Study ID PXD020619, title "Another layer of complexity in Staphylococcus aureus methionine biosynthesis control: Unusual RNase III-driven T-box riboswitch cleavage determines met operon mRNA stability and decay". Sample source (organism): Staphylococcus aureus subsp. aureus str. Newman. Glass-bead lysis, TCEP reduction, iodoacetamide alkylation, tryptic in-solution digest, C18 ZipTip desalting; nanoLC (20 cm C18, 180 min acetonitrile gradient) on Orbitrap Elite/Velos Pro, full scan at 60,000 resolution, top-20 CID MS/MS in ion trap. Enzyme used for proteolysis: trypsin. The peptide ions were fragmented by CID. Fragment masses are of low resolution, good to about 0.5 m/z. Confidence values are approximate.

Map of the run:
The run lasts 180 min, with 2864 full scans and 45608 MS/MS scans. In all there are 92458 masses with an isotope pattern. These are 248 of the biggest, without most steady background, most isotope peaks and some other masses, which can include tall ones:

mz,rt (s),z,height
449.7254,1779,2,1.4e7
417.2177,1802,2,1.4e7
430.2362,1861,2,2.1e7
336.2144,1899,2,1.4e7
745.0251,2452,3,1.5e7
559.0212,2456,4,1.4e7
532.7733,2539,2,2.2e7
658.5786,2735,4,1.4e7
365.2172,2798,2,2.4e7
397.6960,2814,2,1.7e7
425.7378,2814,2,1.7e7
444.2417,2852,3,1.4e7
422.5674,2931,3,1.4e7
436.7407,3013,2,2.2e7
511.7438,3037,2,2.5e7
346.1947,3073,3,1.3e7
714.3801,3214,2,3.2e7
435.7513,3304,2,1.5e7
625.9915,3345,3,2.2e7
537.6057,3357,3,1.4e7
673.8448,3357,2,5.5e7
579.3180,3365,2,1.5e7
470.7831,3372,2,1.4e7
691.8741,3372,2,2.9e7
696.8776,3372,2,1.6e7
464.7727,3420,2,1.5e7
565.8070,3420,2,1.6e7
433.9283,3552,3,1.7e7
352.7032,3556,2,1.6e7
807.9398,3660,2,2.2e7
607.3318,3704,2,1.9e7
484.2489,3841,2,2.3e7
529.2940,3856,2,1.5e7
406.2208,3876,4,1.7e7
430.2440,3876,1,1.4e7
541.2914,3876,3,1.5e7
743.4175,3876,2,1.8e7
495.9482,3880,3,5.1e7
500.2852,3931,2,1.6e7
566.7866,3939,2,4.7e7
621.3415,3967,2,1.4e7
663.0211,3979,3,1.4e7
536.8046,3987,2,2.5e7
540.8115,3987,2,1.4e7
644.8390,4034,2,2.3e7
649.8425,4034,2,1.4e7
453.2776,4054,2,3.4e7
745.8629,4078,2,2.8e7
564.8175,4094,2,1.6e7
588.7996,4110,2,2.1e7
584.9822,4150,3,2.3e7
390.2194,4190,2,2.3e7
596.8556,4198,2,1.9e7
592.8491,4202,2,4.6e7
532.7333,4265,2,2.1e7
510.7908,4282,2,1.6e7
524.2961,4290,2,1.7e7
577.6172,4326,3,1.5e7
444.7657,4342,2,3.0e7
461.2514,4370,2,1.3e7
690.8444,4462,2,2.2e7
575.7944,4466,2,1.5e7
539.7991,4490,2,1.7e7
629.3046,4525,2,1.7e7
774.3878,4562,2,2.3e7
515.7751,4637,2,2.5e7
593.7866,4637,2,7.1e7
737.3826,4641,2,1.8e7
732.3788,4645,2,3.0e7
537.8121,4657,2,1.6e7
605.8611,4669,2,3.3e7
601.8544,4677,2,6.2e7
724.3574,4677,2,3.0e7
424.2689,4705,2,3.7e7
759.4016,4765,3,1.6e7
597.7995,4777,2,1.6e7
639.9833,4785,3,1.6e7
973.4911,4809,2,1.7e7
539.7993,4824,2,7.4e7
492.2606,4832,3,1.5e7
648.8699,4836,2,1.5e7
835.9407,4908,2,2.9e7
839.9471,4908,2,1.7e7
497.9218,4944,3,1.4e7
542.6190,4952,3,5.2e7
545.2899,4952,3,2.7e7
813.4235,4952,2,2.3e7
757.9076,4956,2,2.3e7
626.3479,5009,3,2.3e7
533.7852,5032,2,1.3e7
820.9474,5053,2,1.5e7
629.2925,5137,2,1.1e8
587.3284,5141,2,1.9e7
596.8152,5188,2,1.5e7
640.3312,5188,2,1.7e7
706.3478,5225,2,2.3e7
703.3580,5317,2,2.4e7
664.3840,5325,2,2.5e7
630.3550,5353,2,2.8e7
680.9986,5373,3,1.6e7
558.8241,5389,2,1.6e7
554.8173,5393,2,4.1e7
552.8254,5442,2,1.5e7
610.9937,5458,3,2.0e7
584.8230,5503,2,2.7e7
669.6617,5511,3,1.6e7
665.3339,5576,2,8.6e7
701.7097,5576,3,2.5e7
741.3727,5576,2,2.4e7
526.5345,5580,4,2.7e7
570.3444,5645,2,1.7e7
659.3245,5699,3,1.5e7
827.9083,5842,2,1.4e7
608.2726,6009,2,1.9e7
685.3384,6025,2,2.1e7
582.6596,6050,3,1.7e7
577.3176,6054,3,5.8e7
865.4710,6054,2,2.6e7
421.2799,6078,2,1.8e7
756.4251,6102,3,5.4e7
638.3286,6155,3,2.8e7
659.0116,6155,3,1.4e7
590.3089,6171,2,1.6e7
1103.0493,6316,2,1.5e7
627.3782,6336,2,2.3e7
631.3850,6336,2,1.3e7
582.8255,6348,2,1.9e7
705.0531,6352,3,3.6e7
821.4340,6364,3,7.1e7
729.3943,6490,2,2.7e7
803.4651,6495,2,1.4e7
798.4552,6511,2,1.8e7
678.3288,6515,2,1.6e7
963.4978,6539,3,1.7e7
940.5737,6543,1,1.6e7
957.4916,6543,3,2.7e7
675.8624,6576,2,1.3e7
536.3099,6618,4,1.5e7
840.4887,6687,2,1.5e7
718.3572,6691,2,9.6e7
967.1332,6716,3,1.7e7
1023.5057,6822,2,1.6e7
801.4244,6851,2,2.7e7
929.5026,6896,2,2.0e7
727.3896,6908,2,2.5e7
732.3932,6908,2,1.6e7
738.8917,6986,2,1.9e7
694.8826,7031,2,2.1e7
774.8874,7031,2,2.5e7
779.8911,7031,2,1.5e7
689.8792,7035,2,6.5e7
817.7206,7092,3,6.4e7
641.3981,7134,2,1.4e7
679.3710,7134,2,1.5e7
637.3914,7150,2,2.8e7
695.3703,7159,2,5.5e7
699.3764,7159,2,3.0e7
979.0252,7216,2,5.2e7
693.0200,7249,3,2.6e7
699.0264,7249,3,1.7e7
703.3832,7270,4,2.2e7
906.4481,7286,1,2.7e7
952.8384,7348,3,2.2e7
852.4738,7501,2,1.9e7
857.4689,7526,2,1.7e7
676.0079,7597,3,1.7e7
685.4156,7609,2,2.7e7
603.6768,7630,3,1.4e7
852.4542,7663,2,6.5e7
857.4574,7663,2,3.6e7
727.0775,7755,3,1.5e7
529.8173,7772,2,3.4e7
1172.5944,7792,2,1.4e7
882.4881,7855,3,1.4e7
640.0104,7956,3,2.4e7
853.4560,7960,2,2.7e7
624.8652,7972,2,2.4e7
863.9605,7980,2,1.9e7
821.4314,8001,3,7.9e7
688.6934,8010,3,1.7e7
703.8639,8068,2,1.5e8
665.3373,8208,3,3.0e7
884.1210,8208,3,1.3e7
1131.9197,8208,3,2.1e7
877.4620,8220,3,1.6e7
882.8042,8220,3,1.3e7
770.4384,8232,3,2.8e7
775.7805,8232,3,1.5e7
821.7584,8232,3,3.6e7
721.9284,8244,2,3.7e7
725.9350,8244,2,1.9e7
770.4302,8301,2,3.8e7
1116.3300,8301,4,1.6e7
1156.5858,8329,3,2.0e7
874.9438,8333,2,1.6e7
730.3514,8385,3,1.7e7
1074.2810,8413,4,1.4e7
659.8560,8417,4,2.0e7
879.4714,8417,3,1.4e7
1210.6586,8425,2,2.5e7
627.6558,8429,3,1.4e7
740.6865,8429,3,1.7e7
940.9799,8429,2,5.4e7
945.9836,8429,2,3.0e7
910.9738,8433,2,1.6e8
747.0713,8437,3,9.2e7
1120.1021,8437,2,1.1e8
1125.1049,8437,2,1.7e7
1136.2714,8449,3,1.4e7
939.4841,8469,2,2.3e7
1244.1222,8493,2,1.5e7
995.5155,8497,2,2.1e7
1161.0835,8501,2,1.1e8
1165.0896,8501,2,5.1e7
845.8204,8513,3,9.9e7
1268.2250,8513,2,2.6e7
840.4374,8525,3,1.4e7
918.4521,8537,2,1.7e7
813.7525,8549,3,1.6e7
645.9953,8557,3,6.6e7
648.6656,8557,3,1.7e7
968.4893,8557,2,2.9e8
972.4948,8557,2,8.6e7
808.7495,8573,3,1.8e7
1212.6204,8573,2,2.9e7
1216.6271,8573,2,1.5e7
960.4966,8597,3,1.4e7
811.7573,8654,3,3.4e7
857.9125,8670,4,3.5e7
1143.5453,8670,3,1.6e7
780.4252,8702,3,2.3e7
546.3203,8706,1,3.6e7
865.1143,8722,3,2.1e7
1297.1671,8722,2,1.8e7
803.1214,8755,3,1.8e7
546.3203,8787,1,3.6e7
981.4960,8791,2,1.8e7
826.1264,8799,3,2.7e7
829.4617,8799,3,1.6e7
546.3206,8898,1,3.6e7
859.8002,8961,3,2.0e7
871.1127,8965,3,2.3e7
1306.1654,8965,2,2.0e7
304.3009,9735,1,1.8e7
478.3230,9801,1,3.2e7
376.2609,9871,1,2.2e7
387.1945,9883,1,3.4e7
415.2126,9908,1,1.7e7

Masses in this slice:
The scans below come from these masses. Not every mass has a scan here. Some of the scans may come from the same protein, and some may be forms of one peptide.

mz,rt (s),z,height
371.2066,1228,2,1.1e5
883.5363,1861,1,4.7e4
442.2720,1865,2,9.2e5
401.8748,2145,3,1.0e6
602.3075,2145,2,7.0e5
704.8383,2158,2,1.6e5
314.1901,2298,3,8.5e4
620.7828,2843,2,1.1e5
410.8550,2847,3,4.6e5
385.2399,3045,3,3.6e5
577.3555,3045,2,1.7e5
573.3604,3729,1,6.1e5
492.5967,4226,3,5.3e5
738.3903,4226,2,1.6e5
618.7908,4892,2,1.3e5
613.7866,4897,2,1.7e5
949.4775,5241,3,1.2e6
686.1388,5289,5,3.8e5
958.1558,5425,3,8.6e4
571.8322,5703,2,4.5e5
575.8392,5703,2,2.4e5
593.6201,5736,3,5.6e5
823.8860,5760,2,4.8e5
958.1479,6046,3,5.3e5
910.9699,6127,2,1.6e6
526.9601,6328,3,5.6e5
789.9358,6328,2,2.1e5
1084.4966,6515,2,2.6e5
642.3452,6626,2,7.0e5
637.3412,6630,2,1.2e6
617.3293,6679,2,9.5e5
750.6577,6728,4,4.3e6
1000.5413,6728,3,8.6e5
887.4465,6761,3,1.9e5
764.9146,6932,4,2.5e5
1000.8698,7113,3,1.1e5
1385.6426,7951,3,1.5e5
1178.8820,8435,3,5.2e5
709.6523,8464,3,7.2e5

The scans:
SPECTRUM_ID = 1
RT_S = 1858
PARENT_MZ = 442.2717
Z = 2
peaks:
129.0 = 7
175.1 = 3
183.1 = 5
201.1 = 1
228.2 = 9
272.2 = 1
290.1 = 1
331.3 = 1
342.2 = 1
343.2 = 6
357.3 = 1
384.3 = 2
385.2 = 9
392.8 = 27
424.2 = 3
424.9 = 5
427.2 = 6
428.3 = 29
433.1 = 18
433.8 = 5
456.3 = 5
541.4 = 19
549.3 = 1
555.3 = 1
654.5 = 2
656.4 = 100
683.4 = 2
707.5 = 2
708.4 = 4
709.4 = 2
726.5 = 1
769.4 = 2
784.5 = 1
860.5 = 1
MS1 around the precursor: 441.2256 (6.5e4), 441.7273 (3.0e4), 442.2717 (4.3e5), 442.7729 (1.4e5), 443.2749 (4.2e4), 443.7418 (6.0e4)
Suggested sequence: VKDLPGVR
Match probability: 99%
Could also be: none
Assignments:
y1	175.1
y4	428.3
y5	541.4
y6	656.4
y7++	392.8
b2	228.2
b3	343.2
b4	456.3
precursor-H2O++	433.1

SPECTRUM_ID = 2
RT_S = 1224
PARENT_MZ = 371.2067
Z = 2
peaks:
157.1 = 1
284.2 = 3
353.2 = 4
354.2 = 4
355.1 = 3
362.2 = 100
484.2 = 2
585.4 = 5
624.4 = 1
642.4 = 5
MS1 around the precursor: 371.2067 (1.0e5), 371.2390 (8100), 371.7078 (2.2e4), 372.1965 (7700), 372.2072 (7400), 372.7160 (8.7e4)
Suggested sequence: VGTMTPK[Label:13C(6)15N(2)]
Match probability: 99%
Could also be: none
Assignments:
y3	353.2
y4	484.2
y5	585.4
y6	642.4
b2	157.1
y5-H2O++	284.2
y6-H2O	624.4
precursor-H2O++	362.2

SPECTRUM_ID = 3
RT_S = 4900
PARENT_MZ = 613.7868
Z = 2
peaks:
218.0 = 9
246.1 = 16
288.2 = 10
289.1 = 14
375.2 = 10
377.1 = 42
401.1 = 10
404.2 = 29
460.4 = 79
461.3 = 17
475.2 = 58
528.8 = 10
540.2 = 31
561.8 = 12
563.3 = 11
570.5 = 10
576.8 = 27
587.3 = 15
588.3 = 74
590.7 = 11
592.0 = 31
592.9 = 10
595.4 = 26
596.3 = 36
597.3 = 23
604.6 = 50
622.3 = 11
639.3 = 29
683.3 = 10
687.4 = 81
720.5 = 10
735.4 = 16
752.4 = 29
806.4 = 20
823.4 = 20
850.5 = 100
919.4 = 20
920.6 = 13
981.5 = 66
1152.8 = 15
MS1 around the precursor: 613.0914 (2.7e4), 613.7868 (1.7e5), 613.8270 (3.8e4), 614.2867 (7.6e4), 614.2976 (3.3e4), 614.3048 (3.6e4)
Suggested sequence: NMMYVLADNR
Match probability: 99%
Could also be: none
Assignments:
y2	289.1
y3	404.2
y4	475.2
y5	588.3
y6	687.4
y7	850.5
y8	981.5
b2	246.1
b3	377.1
b4	540.2
b5	639.3
b6	752.4
b7	823.4
b5-NH3	622.3
b6-NH3	735.4
b7-NH3	806.4
a2	218.0
precursor-H2O++	604.6

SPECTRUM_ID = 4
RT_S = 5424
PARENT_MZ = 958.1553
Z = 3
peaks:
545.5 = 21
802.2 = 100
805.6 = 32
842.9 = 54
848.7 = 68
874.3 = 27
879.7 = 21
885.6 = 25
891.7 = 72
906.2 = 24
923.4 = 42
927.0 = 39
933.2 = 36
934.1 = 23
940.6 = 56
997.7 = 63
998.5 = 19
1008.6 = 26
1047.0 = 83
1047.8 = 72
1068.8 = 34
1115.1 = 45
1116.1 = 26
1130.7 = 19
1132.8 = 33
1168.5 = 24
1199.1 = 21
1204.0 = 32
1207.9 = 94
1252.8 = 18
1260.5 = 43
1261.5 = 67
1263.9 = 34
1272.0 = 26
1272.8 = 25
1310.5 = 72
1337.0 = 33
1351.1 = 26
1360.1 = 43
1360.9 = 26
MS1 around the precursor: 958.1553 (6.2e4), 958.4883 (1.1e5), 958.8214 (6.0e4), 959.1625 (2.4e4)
Suggested sequence: SLEEGQK[Label:13C(6)15N(2)]VEFDIVEGDR[Label:13C(6)15N(4)]GEQAANVVK[Label:13C(6)15N(2)]
Match probability: 99%
Could also be: none
Assignments:
y9	923.4
y10++	545.5
y12	1261.5
y15++	802.2
y17++	933.2
y18++	997.7
y19++	1047.0
y20++	1115.1
y22++	1207.9
y22+++	805.6
y23++	1272.0
y23+++	848.7
y24++	1337.0
y24+++	891.7
b9	1008.6
b19++	1068.8
b20++	1132.8
b21++	1168.5
b22++	1204.0
b23++	1260.5
b24++	1310.5
b25++	1360.1
y24-H2O+++	885.6
y22-NH3++ or y22-H2O++	1199.1
b25-NH3++ or b25-H2O++	1351.1

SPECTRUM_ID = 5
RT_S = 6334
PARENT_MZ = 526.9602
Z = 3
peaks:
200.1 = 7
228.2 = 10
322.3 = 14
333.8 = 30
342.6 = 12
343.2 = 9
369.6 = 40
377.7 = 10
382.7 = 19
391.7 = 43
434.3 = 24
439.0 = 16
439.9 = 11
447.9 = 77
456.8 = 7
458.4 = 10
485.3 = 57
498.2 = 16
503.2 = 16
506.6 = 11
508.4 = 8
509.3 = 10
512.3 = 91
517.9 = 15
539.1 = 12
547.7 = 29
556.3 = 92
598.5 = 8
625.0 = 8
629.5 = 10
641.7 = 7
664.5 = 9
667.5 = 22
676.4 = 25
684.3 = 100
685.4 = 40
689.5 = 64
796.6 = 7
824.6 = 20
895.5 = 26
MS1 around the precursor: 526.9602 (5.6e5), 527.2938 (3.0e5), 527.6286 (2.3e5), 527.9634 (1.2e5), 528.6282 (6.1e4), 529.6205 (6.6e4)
Suggested sequence: NIKLDTPLQAYFR
Match probability: 99%
Could also be: none
Assignments:
y2	322.3
y3	485.3
y4	556.3
y5	684.3
y7++	447.9
y8++	498.2
y11++	676.4
b2	228.2
b6++	343.2
b7++	391.7
b8	895.5
b9++	512.3
b10++	547.7
b11++	629.5
b7-H2O++	382.7
a2	200.1

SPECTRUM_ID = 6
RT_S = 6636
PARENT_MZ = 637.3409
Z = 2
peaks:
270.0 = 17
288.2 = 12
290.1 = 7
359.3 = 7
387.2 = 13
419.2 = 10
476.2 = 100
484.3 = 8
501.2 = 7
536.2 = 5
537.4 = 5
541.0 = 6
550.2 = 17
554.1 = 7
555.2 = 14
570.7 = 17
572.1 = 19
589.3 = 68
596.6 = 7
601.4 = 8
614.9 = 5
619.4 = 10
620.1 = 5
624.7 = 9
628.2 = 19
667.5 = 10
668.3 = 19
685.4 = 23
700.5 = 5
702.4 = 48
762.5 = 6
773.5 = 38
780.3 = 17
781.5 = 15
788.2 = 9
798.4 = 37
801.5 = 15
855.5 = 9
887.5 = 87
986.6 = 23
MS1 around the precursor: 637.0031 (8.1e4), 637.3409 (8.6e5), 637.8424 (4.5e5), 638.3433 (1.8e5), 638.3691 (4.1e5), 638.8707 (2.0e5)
Suggested sequence: SSLVNAILGEDR
Match probability: 99%
Could also be: none
Assignments:
y2	290.1
y3	419.2
y4	476.2
y5	589.3
y6	702.4
y7	773.5
y8	887.5
y9	986.6
b3	288.2
b4	387.2
b5	501.2
b7	685.4
b8	798.4
b9	855.5
b3-H2O	270.0
b5-NH3	484.3
b6-NH3	555.2
b7-H2O	667.5
b7-NH3	668.3
a4	359.3
precursor-H2O++	628.2

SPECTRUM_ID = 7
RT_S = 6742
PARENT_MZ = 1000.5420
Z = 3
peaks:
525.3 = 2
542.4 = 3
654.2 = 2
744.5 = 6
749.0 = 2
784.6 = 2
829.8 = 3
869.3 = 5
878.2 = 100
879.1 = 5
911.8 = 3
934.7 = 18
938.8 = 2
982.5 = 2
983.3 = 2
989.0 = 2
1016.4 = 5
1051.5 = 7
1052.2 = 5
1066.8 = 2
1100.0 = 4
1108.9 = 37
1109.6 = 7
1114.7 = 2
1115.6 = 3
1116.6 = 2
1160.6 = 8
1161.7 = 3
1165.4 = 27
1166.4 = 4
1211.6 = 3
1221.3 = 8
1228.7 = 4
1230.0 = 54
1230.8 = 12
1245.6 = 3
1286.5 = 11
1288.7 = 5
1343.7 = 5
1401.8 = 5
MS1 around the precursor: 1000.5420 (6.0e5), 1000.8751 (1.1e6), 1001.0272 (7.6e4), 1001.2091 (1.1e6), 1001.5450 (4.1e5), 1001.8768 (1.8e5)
Suggested sequence: LSNNIEINAYIPGIGHNLQEHSVVLVR
Match probability: 99%
Could also be: none
Assignments:
y9	1066.8
y13++	744.5
y15++	829.8
y16++	878.2
y17++	934.7
y18++	1016.4
y19++	1051.5
y20++	1108.9
y21++	1165.4
y22++	1230.0
y23++	1286.5
b5	542.4
b7	784.6
b11	1245.6
b5-NH3	525.3
b10-NH3	1115.6
b11-NH3	1228.7
b10-NH3 M+1	1116.6

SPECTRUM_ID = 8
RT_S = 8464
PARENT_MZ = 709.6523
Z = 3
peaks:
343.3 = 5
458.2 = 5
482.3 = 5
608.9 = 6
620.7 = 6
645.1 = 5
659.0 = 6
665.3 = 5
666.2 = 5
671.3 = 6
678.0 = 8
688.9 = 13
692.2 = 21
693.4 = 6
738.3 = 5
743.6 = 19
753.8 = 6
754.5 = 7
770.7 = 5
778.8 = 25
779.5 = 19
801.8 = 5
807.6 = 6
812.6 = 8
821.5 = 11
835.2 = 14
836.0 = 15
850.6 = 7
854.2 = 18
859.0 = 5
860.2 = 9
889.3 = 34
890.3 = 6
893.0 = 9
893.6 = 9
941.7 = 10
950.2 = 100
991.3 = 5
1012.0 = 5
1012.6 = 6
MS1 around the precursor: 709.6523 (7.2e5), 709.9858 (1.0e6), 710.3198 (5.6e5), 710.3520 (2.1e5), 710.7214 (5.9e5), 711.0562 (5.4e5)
Suggested sequence: DINDIAMDLKDAFDENC[Carbamidomethyl]K
Match probability: 99%
Could also be: none
Assignments:
y5	665.3
y6	812.6
y11++	678.0
y12++	743.6
y13++	778.8
y14++	835.2
y15++	893.0
y16++	950.2
b3	343.3
b4	458.2
b15++	854.2

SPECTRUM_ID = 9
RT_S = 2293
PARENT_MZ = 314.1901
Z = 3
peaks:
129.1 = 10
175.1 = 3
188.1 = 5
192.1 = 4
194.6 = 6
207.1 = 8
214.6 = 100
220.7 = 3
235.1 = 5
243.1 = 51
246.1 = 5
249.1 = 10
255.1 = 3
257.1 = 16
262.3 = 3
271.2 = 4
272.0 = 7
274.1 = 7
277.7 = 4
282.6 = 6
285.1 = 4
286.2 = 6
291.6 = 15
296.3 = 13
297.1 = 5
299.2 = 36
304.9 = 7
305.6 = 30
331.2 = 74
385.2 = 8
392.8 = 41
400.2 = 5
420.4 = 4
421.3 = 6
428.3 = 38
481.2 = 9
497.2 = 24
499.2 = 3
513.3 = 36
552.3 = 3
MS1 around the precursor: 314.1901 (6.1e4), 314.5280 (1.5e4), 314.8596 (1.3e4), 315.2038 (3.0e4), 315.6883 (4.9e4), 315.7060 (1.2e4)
Compared with scan 1, this peptide measures about 57.02 Da heavier. Recurring here: that scan's y1, y4 and y7++. Shifted by that mass: scan 1's b2 to 285.1, b3 to 400.2, b4 to 513.3.
Suggested sequence: [Carbamidomethyl]-VKDLPGVR
Match probability: 70%
Could also be: none
Assignments:
y1	175.1
y2	274.1
y3	331.2
y4	428.3
y4++	214.6
y5++	271.2
y7++	392.8
b2	285.1
b3	400.2
b4	513.3
b5++	305.6
a1	129.1

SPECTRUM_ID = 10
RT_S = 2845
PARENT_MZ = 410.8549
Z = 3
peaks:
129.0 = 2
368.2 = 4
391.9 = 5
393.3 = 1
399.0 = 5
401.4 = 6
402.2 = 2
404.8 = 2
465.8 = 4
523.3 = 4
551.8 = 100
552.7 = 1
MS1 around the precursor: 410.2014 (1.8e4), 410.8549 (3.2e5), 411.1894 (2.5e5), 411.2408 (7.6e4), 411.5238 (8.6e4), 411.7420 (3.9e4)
Suggested sequence: GAGDENFDHLR
Match probability: 90%
Could also be: none
Assignments:
y6++	401.4
y7++	465.8
y9++	551.8
y9+++	368.2
y10+++	391.9

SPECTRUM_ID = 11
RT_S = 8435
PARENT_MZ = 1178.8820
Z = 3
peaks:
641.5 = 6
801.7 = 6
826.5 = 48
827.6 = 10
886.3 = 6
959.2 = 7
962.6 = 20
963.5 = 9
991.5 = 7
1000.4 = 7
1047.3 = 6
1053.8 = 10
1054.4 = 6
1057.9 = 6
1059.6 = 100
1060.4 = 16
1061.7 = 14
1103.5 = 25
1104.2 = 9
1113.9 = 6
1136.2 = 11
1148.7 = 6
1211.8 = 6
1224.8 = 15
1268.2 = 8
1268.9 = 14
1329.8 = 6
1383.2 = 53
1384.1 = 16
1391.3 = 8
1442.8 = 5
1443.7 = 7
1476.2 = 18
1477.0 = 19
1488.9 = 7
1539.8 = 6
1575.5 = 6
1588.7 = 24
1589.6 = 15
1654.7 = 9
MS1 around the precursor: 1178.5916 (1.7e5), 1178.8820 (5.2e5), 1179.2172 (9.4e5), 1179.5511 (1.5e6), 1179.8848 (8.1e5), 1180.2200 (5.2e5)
Suggested sequence: MPMPQWGGDLSELNFDDITYYVK[Label:13C(6)15N(2)]PSEQAER[Label:13C(6)15N(4)]
Match probability: 90%
Could also be: none
Assignments:
y7	826.5
y8	962.6
y9	1061.7
y10	1224.8
y12	1488.9
y13++	801.7
y17++	1047.3
y20++	1211.8
y21++	1268.2
y25++	1476.2
y27++	1588.7
y27+++	1059.6
b9	1000.4
b12	1329.8
b13	1442.8
y7 M+1	827.6
y8 M+1	963.5

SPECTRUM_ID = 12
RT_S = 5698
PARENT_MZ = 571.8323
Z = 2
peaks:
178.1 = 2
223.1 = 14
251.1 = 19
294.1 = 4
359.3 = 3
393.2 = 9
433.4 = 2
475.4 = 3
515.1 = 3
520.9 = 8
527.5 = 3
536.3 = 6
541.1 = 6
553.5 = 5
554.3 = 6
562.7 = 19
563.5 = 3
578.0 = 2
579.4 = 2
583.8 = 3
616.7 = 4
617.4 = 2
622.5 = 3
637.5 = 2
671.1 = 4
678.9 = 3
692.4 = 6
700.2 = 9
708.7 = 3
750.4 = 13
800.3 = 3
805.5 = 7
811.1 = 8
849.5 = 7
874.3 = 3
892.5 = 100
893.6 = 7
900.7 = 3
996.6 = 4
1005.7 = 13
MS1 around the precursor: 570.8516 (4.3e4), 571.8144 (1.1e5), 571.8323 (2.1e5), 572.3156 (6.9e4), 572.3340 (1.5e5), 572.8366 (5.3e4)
Suggested sequence: HISLIADVFK
Match probability: 99%
Could also be: none
Assignments:
y2	294.1
y3	393.2
y5	579.4
y6	692.4
y7	805.5
y8	892.5
y9	1005.7
b2	251.1
b7	750.4
b8	849.5
b9	996.6
b4-H2O	433.4
b6-H2O	617.4
a2	223.1
precursor-H2O++	562.7
y8 M+1	893.6

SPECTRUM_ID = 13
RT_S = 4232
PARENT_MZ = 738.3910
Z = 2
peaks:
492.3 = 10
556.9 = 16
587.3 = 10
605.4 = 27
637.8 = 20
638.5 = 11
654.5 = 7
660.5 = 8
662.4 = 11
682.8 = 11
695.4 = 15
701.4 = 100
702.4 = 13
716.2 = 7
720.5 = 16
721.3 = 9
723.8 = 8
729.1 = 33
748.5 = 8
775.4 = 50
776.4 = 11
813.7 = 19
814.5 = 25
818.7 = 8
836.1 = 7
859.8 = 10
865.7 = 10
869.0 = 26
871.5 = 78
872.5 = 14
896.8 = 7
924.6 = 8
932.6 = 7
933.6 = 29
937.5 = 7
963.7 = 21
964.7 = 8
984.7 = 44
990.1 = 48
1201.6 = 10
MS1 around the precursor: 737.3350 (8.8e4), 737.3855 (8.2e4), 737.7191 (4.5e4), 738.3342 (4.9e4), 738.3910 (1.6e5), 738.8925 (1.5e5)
Suggested sequence: TFDKLGIPEAEQK
Match probability: 99%
Could also be: none
Assignments:
y6	701.4
y7	814.5
y8	871.5
y9	984.7
y10++	556.9
b4	492.3
b5	605.4
b6	662.4
b7	775.4
b11	1201.6
y5-NH3 or b5-H2O	587.3
precursor-H2O++	729.1
y6 M+1	702.4
b7 M+1	776.4

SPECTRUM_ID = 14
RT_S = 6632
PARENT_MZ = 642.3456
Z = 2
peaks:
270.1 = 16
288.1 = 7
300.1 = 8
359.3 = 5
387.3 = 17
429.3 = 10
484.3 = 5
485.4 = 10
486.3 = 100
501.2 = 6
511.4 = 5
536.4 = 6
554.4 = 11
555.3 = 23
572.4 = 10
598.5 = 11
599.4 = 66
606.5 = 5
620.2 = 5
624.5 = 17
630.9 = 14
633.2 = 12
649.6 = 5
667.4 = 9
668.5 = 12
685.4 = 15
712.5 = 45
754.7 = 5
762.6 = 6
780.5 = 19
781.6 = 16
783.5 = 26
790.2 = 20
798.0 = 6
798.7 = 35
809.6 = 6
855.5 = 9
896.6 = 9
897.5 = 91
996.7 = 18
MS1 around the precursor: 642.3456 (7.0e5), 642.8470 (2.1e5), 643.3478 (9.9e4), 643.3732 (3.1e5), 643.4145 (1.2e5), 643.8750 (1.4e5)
Relative to scan 6, this peptide measures about 10.01 Da heavier. Recurring here: scan 6's b3, b4, b5, b7, b8 and b9. Shifted by that mass: that scan's y2 to 300.1, y3 to 429.3, y4 to 486.3, y5 to 599.4, y6 to 712.5.
Suggested sequence: SSLVNAILGEDR[Label:13C(6)15N(4)]
Match probability: 99%
Could also be: none
Assignments:
y2	300.1
y3	429.3
y4	486.3
y5	599.4
y6	712.5
y7	783.5
y8	897.5
y9	996.7
b3	288.1
b4	387.3
b5	501.2
b6	572.4
b7	685.4
b8	798.7
b9	855.5
b3-H2O	270.1
b5-NH3	484.3
b6-H2O	554.4
b7-H2O	667.4
b7-NH3	668.5
b8-H2O	780.5
a4	359.3
b6-NH3 or y10++	555.3
precursor-H2O++	633.2

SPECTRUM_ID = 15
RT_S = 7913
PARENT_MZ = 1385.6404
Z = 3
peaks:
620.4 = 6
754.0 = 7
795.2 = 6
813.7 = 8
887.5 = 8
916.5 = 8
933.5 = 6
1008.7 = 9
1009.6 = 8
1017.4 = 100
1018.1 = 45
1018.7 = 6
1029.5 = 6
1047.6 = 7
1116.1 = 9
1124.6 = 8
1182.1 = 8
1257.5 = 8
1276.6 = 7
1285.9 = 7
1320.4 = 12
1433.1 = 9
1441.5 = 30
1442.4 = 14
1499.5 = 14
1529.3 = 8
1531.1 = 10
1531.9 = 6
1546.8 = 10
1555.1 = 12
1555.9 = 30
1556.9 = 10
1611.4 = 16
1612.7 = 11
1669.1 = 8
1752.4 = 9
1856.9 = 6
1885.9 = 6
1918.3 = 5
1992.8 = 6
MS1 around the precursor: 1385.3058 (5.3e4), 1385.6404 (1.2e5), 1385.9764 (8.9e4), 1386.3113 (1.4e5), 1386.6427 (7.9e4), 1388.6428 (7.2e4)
Suggested sequence: SNIEC[Carbamidomethyl]DTLILDNESTSDTIPYNEVFN[Deamidated]DQISLEHEAK
Match probability: 35%
Could also be: SNIEC[Carbamidomethyl]DTLILDNESTSDTIPYN[Deamidated]EVFNDQISLEHEAK (confidence 20%); SNIEC[Carbamidomethyl]DTLILDNESTSDTIPYNEVFNDQISLEHEAK selected as M+1 (confidence 15%); SNIEC[Carbamidomethyl]DTLILDNESTSDTIPYNEVFNDQ[Deamidated]ISLEHEAK (confidence 10%)
Assignments, taking the likeliest candidate:
y15++	887.5
y17++	1017.4
y19++	1124.6
y20++	1182.1
y25++	1441.5
y27++	1555.1
b8	933.5
b8-NH3	916.5
b9-NH3	1029.5
b11-NH3	1257.5
b13-H2O	1499.5

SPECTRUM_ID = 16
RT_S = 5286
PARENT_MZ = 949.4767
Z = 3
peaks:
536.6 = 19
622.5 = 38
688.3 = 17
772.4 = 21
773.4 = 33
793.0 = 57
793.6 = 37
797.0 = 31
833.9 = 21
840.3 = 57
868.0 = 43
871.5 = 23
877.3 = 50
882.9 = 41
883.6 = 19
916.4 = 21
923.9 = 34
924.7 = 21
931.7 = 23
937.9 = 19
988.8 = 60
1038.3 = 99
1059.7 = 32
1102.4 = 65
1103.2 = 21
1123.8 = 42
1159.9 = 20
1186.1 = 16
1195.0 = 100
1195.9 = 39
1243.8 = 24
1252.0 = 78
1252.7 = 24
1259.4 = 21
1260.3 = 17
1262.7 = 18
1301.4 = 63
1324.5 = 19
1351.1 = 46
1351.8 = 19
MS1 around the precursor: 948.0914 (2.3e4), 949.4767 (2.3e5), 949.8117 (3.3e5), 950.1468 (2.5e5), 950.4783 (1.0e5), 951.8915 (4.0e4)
Against scan 4, the neutral mass is about 26.04 Da lighter. Moved by the same mass, divided by the ion's charge: scan 4's y20++ to 1102.4, y23++ to 1259.4, y24+++ to 882.9.
Suggested sequence: SLEEGQKVEFDIVEGDRGEQAANVVK
Match probability: 99%
Could also be: none
Assignments:
y10++	536.6
y12	1243.8
y12++	622.5
y15++	793.0
y17++	923.9
y18++	988.8
y19++	1038.3
y20++	1102.4
y23++	1259.4
y24+++	882.9
b7	772.4
b8	871.5
b11	1262.7
b12++	688.3
b19++	1059.7
b20++	1123.8
b21+++	773.4
b23++	1252.0
b24++	1301.4
b24+++	868.0
b25++	1351.1
y22+++ or b22+++	797.0
y22++ or b22++	1195.0

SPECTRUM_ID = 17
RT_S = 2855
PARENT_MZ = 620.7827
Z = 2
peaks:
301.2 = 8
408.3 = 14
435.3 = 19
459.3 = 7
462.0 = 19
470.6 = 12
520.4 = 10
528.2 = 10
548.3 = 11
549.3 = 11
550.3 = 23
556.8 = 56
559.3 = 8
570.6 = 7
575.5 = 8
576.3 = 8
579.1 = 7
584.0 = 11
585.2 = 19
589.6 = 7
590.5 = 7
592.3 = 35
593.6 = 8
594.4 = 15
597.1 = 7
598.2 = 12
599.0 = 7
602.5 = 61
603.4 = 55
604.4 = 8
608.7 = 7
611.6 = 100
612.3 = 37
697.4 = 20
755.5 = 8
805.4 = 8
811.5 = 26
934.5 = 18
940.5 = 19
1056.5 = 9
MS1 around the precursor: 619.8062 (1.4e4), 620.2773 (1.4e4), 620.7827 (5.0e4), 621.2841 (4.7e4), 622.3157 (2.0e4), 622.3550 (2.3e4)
Suggested sequence: GAGDENFDHLR[Label:13C(6)15N(4)]
Match probability: 99%
Could also be: none
Assignments:
y3	435.3
y4	550.3
y5	697.4
y6	811.5
y7	940.5
y7++	470.6
y8++	528.2
y9++	556.8
y10++	592.3
b4	301.2
b10	1056.5
precursor-H2O++	611.6

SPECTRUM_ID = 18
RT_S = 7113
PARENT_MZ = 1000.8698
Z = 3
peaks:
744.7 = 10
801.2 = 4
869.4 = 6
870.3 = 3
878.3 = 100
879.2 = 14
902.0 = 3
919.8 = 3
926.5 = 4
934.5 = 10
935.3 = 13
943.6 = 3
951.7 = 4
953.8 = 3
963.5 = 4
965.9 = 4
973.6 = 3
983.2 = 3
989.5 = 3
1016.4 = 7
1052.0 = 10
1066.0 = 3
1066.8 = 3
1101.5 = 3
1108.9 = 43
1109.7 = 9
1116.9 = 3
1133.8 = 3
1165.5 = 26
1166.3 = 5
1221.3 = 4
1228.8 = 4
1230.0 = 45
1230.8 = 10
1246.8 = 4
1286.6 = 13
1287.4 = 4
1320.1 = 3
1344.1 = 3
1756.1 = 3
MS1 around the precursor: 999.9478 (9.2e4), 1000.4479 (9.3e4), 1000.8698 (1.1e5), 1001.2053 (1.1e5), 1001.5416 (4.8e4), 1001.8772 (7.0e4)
Suggested sequence: LSNNIEINAYIPGIGHN[Deamidated]LQEHSVVLVR
Match probability: 35%
Could also be: LSNNIEIN[Deamidated]AYIPGIGHNLQEHSVVLVR (confidence 35%)
Assignments, taking the likeliest candidate:
y13++	744.7
y16	1756.1
y16++	878.3
y17++	935.3
y19++	1052.0
y20++	1108.9
y22++	1230.0
y23++	1286.6
y24++	1344.1
y25+++	934.5
y26+++	963.5
y22-H2O++	1221.3
b11-NH3	1228.8
y21++ or b21++	1165.5

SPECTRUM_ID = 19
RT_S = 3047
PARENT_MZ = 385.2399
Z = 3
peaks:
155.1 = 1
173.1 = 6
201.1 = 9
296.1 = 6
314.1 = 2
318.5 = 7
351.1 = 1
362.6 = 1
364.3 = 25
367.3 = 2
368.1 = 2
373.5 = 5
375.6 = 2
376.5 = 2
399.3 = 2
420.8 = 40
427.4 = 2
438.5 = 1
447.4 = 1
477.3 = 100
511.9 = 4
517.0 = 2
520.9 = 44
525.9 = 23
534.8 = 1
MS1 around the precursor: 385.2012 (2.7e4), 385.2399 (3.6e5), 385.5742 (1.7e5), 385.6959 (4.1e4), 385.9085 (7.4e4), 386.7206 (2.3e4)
Suggested sequence: LSIIGRPNVGK
Match probability: 90%
Could also be: none
Assignments:
y7++	364.3
y8++	420.8
y9++	477.3
y9+++	318.5
y10++	520.9
b2	201.1
y10-H2O++	511.9
b3-H2O	296.1
a2	173.1

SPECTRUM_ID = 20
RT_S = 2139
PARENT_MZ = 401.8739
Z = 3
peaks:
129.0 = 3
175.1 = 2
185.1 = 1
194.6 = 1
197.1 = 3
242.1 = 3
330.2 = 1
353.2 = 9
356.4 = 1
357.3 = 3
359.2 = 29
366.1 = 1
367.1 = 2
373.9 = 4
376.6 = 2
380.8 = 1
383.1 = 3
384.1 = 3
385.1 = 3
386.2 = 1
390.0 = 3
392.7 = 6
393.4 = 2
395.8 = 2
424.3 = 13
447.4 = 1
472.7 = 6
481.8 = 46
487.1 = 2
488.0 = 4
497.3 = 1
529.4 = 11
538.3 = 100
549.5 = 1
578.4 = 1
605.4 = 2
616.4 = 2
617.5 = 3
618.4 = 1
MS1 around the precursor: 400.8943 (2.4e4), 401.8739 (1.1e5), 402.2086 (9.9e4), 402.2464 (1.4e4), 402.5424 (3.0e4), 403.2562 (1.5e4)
Suggested sequence: GALDTSGVDGRR
Match probability: 99%
Could also be: none
Assignments:
y7++	373.9
y8++	424.3
y9++	481.8
y10++	538.3
y10+++	359.2
b2	129.0
b3	242.1
b4	357.3
y10-H2O++	529.4
y10-H2O+++	353.2

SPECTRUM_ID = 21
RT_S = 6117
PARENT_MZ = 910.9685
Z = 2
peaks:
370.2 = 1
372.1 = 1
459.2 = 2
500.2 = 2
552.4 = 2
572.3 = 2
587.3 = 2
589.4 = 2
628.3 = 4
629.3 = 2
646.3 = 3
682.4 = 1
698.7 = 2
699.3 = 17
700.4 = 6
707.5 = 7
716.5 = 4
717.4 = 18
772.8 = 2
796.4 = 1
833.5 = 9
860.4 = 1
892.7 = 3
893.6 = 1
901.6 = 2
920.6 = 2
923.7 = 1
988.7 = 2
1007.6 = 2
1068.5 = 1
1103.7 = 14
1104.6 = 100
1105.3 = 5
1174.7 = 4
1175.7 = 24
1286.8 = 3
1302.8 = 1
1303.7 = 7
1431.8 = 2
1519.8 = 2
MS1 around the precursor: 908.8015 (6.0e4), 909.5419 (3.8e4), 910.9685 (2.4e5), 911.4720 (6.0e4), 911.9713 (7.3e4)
Suggested sequence: EFIQQAPSSPSYALFK[Label:13C(6)15N(2)]
Match probability: 50%
Could also be: EFIQQAPSSPSYAIFK[Label:13C(6)15N(2)] (confidence 50%)
Assignments, taking the likeliest candidate:
y7	833.5
y9	1007.6
y10	1104.6
y11	1175.7
y12	1303.7
y13++	716.5
b5	646.3
b6	717.4
b9	988.7
b14	1519.8
y12-NH3	1286.8
y13-H2O++	707.5
b4-H2O	500.2
b5-H2O	628.3
b6-H2O	699.3
b7-H2O	796.4

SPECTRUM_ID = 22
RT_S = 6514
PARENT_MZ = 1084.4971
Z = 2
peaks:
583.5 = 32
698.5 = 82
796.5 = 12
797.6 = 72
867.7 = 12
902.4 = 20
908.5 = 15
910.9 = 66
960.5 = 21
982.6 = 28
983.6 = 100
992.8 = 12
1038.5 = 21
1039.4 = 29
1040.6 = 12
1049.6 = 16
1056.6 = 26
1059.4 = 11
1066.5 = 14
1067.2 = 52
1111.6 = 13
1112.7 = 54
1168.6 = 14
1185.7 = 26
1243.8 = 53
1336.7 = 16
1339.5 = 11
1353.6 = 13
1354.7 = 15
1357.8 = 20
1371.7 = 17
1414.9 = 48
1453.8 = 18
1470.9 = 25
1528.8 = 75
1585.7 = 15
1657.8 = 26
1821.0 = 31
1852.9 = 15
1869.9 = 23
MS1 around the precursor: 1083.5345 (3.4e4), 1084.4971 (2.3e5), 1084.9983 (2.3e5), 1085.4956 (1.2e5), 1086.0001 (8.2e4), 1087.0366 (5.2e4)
Suggested sequence: TFVYENGNMEWVDGNLGSK[Label:13C(6)15N(2)]
Match probability: 99%
Could also be: none
Assignments:
y6	583.5
y7	698.5
y8	797.6
y9	983.6
y10	1112.7
y11	1243.8
y12	1357.8
y13	1414.9
y14	1528.8
y15	1657.8
y16	1821.0
y16++	910.9
y17++	960.5
b9	1056.6
b10	1185.7
b11	1371.7
b12	1470.9
b13	1585.7
b16	1869.9
b8-NH3	908.5
b10-NH3	1168.6
b11-NH3	1354.7
b12-NH3	1453.8
b16-NH3	1852.9

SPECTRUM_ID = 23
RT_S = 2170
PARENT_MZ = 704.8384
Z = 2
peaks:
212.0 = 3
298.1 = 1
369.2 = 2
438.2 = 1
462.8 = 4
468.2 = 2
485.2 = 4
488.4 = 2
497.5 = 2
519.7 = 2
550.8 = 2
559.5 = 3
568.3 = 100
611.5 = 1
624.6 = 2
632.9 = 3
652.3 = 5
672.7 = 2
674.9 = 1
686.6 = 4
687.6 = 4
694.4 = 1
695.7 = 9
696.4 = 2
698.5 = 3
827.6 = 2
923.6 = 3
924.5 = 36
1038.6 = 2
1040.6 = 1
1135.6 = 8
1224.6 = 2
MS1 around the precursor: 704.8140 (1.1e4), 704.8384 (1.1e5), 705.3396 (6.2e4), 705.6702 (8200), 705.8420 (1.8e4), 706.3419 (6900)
Suggested sequence: SGEPNPESNQALR[Label:13C(6)15N(4)]
Match probability: 99%
Could also be: none
Assignments:
y3	369.2
y4	497.5
y5	611.5
y6	698.5
y8	924.5
y8++	462.8
y10	1135.6
y10++	568.3
y11++	632.9
b5	485.2
b12	1224.6
y10-H2O++	559.5
b5-NH3	468.2
precursor-H2O++	695.7

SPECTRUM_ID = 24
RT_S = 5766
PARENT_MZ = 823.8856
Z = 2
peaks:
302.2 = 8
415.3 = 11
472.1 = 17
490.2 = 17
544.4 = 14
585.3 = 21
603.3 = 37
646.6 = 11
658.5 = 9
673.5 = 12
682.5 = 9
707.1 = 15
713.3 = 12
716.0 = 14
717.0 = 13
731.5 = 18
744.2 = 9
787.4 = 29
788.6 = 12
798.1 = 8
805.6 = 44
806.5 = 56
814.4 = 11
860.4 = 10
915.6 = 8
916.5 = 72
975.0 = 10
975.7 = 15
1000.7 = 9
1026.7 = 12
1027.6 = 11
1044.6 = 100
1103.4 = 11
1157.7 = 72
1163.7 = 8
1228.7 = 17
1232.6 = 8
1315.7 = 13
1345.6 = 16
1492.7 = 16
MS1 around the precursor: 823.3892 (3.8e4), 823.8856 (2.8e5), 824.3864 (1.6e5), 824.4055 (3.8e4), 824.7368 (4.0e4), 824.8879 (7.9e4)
Suggested sequence: DTDSALQENEELFK[Label:13C(6)15N(2)]
Match probability: 99%
Could also be: none
Assignments:
y2	302.2
y3	415.3
y4	544.4
y5	673.5
y6	787.4
y7	916.5
y8	1044.6
y9	1157.7
y10	1228.7
y11	1315.7
y11++	658.5
y12++	716.0
b5	490.2
b6	603.3
b7	731.5
b8	860.4
b10	1103.4
b11	1232.6
b12	1345.6
b13	1492.7
y12-H2O++	707.1
b6-H2O	585.3
b7-H2O	713.3
y6 M+1	788.6

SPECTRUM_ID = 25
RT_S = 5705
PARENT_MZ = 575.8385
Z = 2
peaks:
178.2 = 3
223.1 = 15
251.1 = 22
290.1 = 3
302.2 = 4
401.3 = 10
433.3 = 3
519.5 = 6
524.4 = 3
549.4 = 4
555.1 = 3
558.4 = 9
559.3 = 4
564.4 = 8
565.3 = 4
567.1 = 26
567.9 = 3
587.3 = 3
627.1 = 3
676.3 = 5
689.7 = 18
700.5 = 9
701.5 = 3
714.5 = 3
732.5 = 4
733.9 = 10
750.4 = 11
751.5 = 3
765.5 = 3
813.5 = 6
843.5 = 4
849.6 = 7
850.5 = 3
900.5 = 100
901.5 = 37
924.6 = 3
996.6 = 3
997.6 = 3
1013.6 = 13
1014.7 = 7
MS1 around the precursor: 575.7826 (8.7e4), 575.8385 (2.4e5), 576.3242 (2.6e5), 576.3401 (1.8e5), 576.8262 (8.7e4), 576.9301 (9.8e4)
Relative to scan 12, the neutral mass is about 8.01 Da heavier. Recurring here: scan 12's b2, b7 and b8. Moved by the same mass: that scan's y2 to 302.2, y3 to 401.3, y5 to 587.3, y6 to 700.5, y7 to 813.5.
Suggested sequence: HISLIADVFK[Label:13C(6)15N(2)]
Match probability: 99%
Could also be: none
Assignments:
y2	302.2
y3	401.3
y5	587.3
y6	700.5
y7	813.5
y8	900.5
y9	1013.6
b2	251.1
b5	564.4
b7	750.4
b8	849.6
b4-H2O	433.3
b7-H2O	732.5
a2	223.1
precursor-H2O++	567.1
b5 M+1	565.3
y6 M+1	701.5
b7 M+1	751.5
b8 M+1	850.5
y8 M+1	901.5
y9 M+1	1014.7

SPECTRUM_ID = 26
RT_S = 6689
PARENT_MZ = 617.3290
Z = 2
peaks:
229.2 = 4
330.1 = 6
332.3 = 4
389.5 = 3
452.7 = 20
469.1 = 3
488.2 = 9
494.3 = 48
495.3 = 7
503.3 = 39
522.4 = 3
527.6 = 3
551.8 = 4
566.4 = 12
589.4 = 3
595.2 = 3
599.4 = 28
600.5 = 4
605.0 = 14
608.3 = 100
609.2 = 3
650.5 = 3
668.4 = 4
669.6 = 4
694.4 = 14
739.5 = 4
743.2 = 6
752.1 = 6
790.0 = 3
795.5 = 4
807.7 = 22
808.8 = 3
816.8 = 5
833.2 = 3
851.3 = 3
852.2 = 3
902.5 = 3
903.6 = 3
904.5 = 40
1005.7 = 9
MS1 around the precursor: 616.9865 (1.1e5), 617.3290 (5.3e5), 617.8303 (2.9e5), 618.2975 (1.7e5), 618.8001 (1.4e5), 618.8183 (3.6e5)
Suggested sequence: LDTPLQAYFR[Label:13C(6)15N(4)]
Match probability: 99%
Could also be: none
Assignments:
y2	332.3
y4	566.4
y5	694.4
y6	807.7
y7	904.5
y7++	452.7
y8	1005.7
y8++	503.3
b2	229.2
b3	330.1
b6	668.4
b7	739.5
b8	902.5
y8-H2O++	494.3
b5-H2O	522.4
b6-H2O	650.5
precursor-H2O++	608.3
y6 M+1	808.8

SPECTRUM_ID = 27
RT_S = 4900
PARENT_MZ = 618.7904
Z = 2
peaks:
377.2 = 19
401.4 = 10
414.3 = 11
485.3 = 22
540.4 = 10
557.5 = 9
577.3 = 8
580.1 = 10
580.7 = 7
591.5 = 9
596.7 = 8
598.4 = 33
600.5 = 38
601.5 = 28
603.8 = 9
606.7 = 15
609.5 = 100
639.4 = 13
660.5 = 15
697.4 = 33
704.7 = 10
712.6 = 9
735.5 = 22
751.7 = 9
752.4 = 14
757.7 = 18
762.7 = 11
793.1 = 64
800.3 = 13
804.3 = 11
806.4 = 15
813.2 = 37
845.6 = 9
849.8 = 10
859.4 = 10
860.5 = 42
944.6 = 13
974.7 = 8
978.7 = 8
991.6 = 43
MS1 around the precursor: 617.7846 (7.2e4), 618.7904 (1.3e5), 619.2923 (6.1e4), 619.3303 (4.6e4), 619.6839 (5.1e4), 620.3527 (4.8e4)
Relative to scan 3, the neutral mass is about 10.01 Da heavier. The peaks in common include that scan's b3, b4, b5 and b6. Shifted by that mass: that scan's y3 to 414.3, y4 to 485.3, y5 to 598.4, y6 to 697.4, y7 to 860.5.
Suggested sequence: NMMYVLADNR[Label:13C(6)15N(4)]
Match probability: 99%
Could also be: none
Assignments:
y3	414.3
y4	485.3
y5	598.4
y6	697.4
y7	860.5
y8	991.6
b3	377.2
b4	540.4
b5	639.4
b6	752.4
y8-NH3	974.7
b6-NH3	735.5
b7-NH3	806.4
precursor-H2O++	609.5

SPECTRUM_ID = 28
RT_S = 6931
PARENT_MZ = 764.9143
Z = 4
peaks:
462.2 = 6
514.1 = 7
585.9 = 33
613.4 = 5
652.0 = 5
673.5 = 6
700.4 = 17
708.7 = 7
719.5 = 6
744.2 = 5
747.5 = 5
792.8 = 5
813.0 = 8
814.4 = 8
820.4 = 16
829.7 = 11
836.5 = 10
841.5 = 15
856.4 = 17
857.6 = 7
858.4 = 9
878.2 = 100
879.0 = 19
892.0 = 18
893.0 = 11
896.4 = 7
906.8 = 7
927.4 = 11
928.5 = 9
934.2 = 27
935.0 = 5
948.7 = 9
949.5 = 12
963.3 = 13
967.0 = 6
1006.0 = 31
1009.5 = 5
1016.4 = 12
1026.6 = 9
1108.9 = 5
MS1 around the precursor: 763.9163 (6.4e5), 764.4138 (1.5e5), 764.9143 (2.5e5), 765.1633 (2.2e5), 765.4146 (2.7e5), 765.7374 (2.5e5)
Suggested sequence: [Carbamidomethyl]-LSNNIEINAYIPGIGHNLQEHSVVLVR
Match probability: 30%
Could also be: none
Assignments:
y15++	829.7
y16++	878.2
y16+++	585.9
y18++	1016.4
y20++	1108.9
b7	841.5
b9	1026.6
b9-NH3	1009.5
a8	927.4
a6 or b12++	700.4
y22+++ or y15-H2O++	820.4

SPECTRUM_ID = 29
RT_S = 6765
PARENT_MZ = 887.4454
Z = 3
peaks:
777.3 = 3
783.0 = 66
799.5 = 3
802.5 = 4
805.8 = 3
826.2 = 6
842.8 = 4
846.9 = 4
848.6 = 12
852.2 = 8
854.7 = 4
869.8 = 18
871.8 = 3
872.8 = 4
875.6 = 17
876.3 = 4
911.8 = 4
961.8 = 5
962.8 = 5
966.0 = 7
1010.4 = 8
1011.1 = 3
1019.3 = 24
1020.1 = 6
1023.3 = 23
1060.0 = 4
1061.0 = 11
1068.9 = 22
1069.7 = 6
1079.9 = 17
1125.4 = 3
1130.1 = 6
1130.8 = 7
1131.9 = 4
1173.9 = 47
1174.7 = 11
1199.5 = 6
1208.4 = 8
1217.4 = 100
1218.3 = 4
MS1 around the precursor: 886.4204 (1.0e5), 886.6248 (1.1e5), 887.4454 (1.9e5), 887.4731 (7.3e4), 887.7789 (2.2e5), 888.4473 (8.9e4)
Suggested sequence: VQSSTLNEVVTDAISMNPTPTDKGR
Match probability: 90%
Could also be: none
Assignments:
y15++	802.5
y16++	852.2
y18++	966.0
y19++	1023.3
y20++	1079.9
y21++	1130.1
y22++	1173.9
y22+++	783.0
y23++	1217.4
y23-H2O++ or y23-NH3++	1208.4

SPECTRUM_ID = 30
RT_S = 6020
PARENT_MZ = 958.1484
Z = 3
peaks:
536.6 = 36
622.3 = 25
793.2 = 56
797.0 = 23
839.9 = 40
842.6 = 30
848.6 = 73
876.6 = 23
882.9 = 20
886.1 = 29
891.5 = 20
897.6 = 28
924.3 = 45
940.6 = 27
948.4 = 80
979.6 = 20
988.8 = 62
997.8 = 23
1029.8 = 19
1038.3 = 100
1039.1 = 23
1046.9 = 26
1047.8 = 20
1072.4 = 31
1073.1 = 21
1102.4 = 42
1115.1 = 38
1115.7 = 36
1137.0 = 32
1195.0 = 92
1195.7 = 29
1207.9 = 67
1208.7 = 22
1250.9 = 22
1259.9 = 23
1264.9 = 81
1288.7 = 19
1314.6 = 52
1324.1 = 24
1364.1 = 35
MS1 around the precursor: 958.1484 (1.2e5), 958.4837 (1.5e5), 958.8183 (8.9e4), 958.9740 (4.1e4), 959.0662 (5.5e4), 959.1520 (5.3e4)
Against scan 16, the neutral mass is about 26.02 Da heavier. Recurring here: that scan's y10++, y12++, y15++, y17++, y18++, y19++, y20++ and y24+++. Shifted by that mass, divided by the ion's charge: scan 16's b11 to 1288.7, b19++ to 1072.4, b20++ to 1137.0, b23++ to 1264.9, b24++ to 1314.6.
Suggested sequence: [Delta:H(2)C(2)]-SLEEGQKVEFDIVEGDRGEQAANVVK
Match probability: 70%
Could also be: none
Assignments:
y10++	536.6
y12++	622.3
y15++	793.2
y17++	924.3
y18++	988.8
y19++	1038.3
y20++	1102.4
y22++	1195.0
y22+++	797.0
y23+++	839.9
y24++	1324.1
y24+++	882.9
b11	1288.7
b19++	1072.4
b20++	1137.0
b22++	1207.9
b23++	1264.9
b24++	1314.6
b24+++	876.6
b25++	1364.1
b8 or y9-H2O	897.6
b17++ or y18-H2O++	979.6

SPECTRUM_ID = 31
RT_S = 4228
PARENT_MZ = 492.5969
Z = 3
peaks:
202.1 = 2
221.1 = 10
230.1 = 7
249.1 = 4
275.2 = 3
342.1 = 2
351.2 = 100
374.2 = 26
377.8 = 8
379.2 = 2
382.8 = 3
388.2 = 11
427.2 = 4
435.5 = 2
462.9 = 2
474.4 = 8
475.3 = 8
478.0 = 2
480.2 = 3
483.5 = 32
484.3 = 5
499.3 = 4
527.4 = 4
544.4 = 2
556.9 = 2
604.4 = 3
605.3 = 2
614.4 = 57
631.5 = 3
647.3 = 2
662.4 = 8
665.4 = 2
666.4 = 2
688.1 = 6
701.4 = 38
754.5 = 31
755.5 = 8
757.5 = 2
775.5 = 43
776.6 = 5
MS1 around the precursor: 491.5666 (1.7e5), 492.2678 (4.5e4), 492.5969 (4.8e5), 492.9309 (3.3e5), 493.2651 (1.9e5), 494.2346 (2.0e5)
The same neutral mass as scan 13, at another charge and at about the same time. Recurring here: scan 13's b6, b7, y6 and y10++.
Suggested sequence: TFDKLGIPEAEQK
Match probability: 99%
Could also be: none
Assignments:
y2	275.2
y4	475.3
y5	604.4
y6	701.4
y6++	351.2
y10++	556.9
y11++	614.4
y12++	688.1
b2	249.1
b6	662.4
b7	775.5
b7++	388.2
b7-H2O	757.5
a2	221.1
b7 M+1	776.6

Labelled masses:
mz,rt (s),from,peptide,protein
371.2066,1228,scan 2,VGTMTPK[Label:13C(6)15N(2)],rpsL
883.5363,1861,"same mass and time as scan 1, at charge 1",VKDLPGVR,rpsL
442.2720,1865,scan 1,VKDLPGVR,rpsL
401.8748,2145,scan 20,GALDTSGVDGRR,rpsL
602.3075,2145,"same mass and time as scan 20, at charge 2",GALDTSGVDGRR,rpsL
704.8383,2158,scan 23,SGEPNPESNQALR[Label:13C(6)15N(4)],NWMN_0638
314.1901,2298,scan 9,[Carbamidomethyl]-VKDLPGVR (uncertain),"rpsL, if the peptide is right"
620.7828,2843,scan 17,GAGDENFDHLR[Label:13C(6)15N(4)],NWMN_0638
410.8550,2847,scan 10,GAGDENFDHLR,NWMN_0638
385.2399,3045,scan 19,LSIIGRPNVGK,der
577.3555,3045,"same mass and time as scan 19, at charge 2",LSIIGRPNVGK,der
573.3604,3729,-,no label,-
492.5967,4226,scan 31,TFDKLGIPEAEQK,SAV0846
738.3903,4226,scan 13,TFDKLGIPEAEQK,SAV0846
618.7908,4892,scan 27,NMMYVLADNR[Label:13C(6)15N(4)],atpH
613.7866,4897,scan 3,NMMYVLADNR,atpH
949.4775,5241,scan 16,SLEEGQKVEFDIVEGDRGEQAANVVK,cspC
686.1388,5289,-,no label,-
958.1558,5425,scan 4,SLEEGQK[Label:13C(6)15N(2)]VEFDIVEGDR[Label:13C(6)15N(4)]GEQAANVVK[Label:13C(6)15N(2)],cspC
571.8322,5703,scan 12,HISLIADVFK,atpH
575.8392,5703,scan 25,HISLIADVFK[Label:13C(6)15N(2)],atpH
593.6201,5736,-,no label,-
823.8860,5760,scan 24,DTDSALQENEELFK[Label:13C(6)15N(2)],SAV0846
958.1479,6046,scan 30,[Delta:H(2)C(2)]-SLEEGQKVEFDIVEGDRGEQAANVVK (uncertain),"cspC, if the peptide is right"
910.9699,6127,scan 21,EFIQQAPSSPSYALFK[Label:13C(6)15N(2)] (I or L uncertain),SAV1428
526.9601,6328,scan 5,NIKLDTPLQAYFR,SAV0846
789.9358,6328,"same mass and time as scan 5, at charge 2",NIKLDTPLQAYFR,SAV0846
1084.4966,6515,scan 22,TFVYENGNMEWVDGNLGSK[Label:13C(6)15N(2)],SAV0846
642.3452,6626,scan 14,SSLVNAILGEDR[Label:13C(6)15N(4)],der
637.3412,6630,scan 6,SSLVNAILGEDR,der
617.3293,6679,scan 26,LDTPLQAYFR[Label:13C(6)15N(4)],SAV0846
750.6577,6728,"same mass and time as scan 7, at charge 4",LSNNIEINAYIPGIGHNLQEHSVVLVR,rpsL
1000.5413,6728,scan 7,LSNNIEINAYIPGIGHNLQEHSVVLVR,rpsL
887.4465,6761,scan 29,VQSSTLNEVVTDAISMNPTPTDKGR,der
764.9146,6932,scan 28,[Carbamidomethyl]-LSNNIEINAYIPGIGHNLQEHSVVLVR (only a guess),"rpsL, if the peptide is right"
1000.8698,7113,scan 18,LSNNIEINAYIPGIGHN[Deamidated]LQEHSVVLVR (only a guess),"rpsL, if the peptide is right"
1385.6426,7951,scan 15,SNIEC[Carbamidomethyl]DTLILDNESTSDTIPYNEVFN[Deamidated]DQISLEHEAK (only a guess),"SAV0846, if the peptide is right"
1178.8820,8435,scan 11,MPMPQWGGDLSELNFDDITYYVK[Label:13C(6)15N(2)]PSEQAER[Label:13C(6)15N(4)],SAV0846
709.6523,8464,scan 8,DINDIAMDLKDAFDENC[Carbamidomethyl]K,SAV1428

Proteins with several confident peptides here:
- Scans 1, 2, 7 and 20: 4 peptides of Small ribosomal subunit protein uS12 (rpsL, A6QEJ7). These scans cover residues 50-56, 70-96, 100-107 and 113-124 of its 137 residues. Scans 9, 18 and 28 may belong here too.
- Scans 3, 12, 25 and 27: 2 peptides of ATP synthase subunit delta (atpH, A6QIV0). These scans cover residues 74-93 of its 179 residues.
- Scans 5, 11, 13, 22, 24, 26 and 31: 6 peptides of Iron-sulfur cluster assembly SufBD family protein SAV0846 (SAV0846, Q99VF9). These scans cover residues 61-90, 102-114, 145-158, 191-203 and 276-294 of its 465 residues. Scan 15 may belong here too.
- Scans 6, 14, 19 and 29: 3 peptides of GTPase Der (der, A6QH24). These scans cover residues 178-200 and 354-378 of its 436 residues.
- Scans 8 and 21: 2 peptides of Bacilliredoxin SAV1428 (SAV1428, Q99U60). These scans cover residues 96-111 and 128-145 of its 145 residues.
- Scans 10, 17 and 23: 2 peptides of Probable transcriptional regulatory protein NWMN_0638 (NWMN_0638, A6QEX8). These scans cover residues 36-48 and 73-83 of its 238 residues.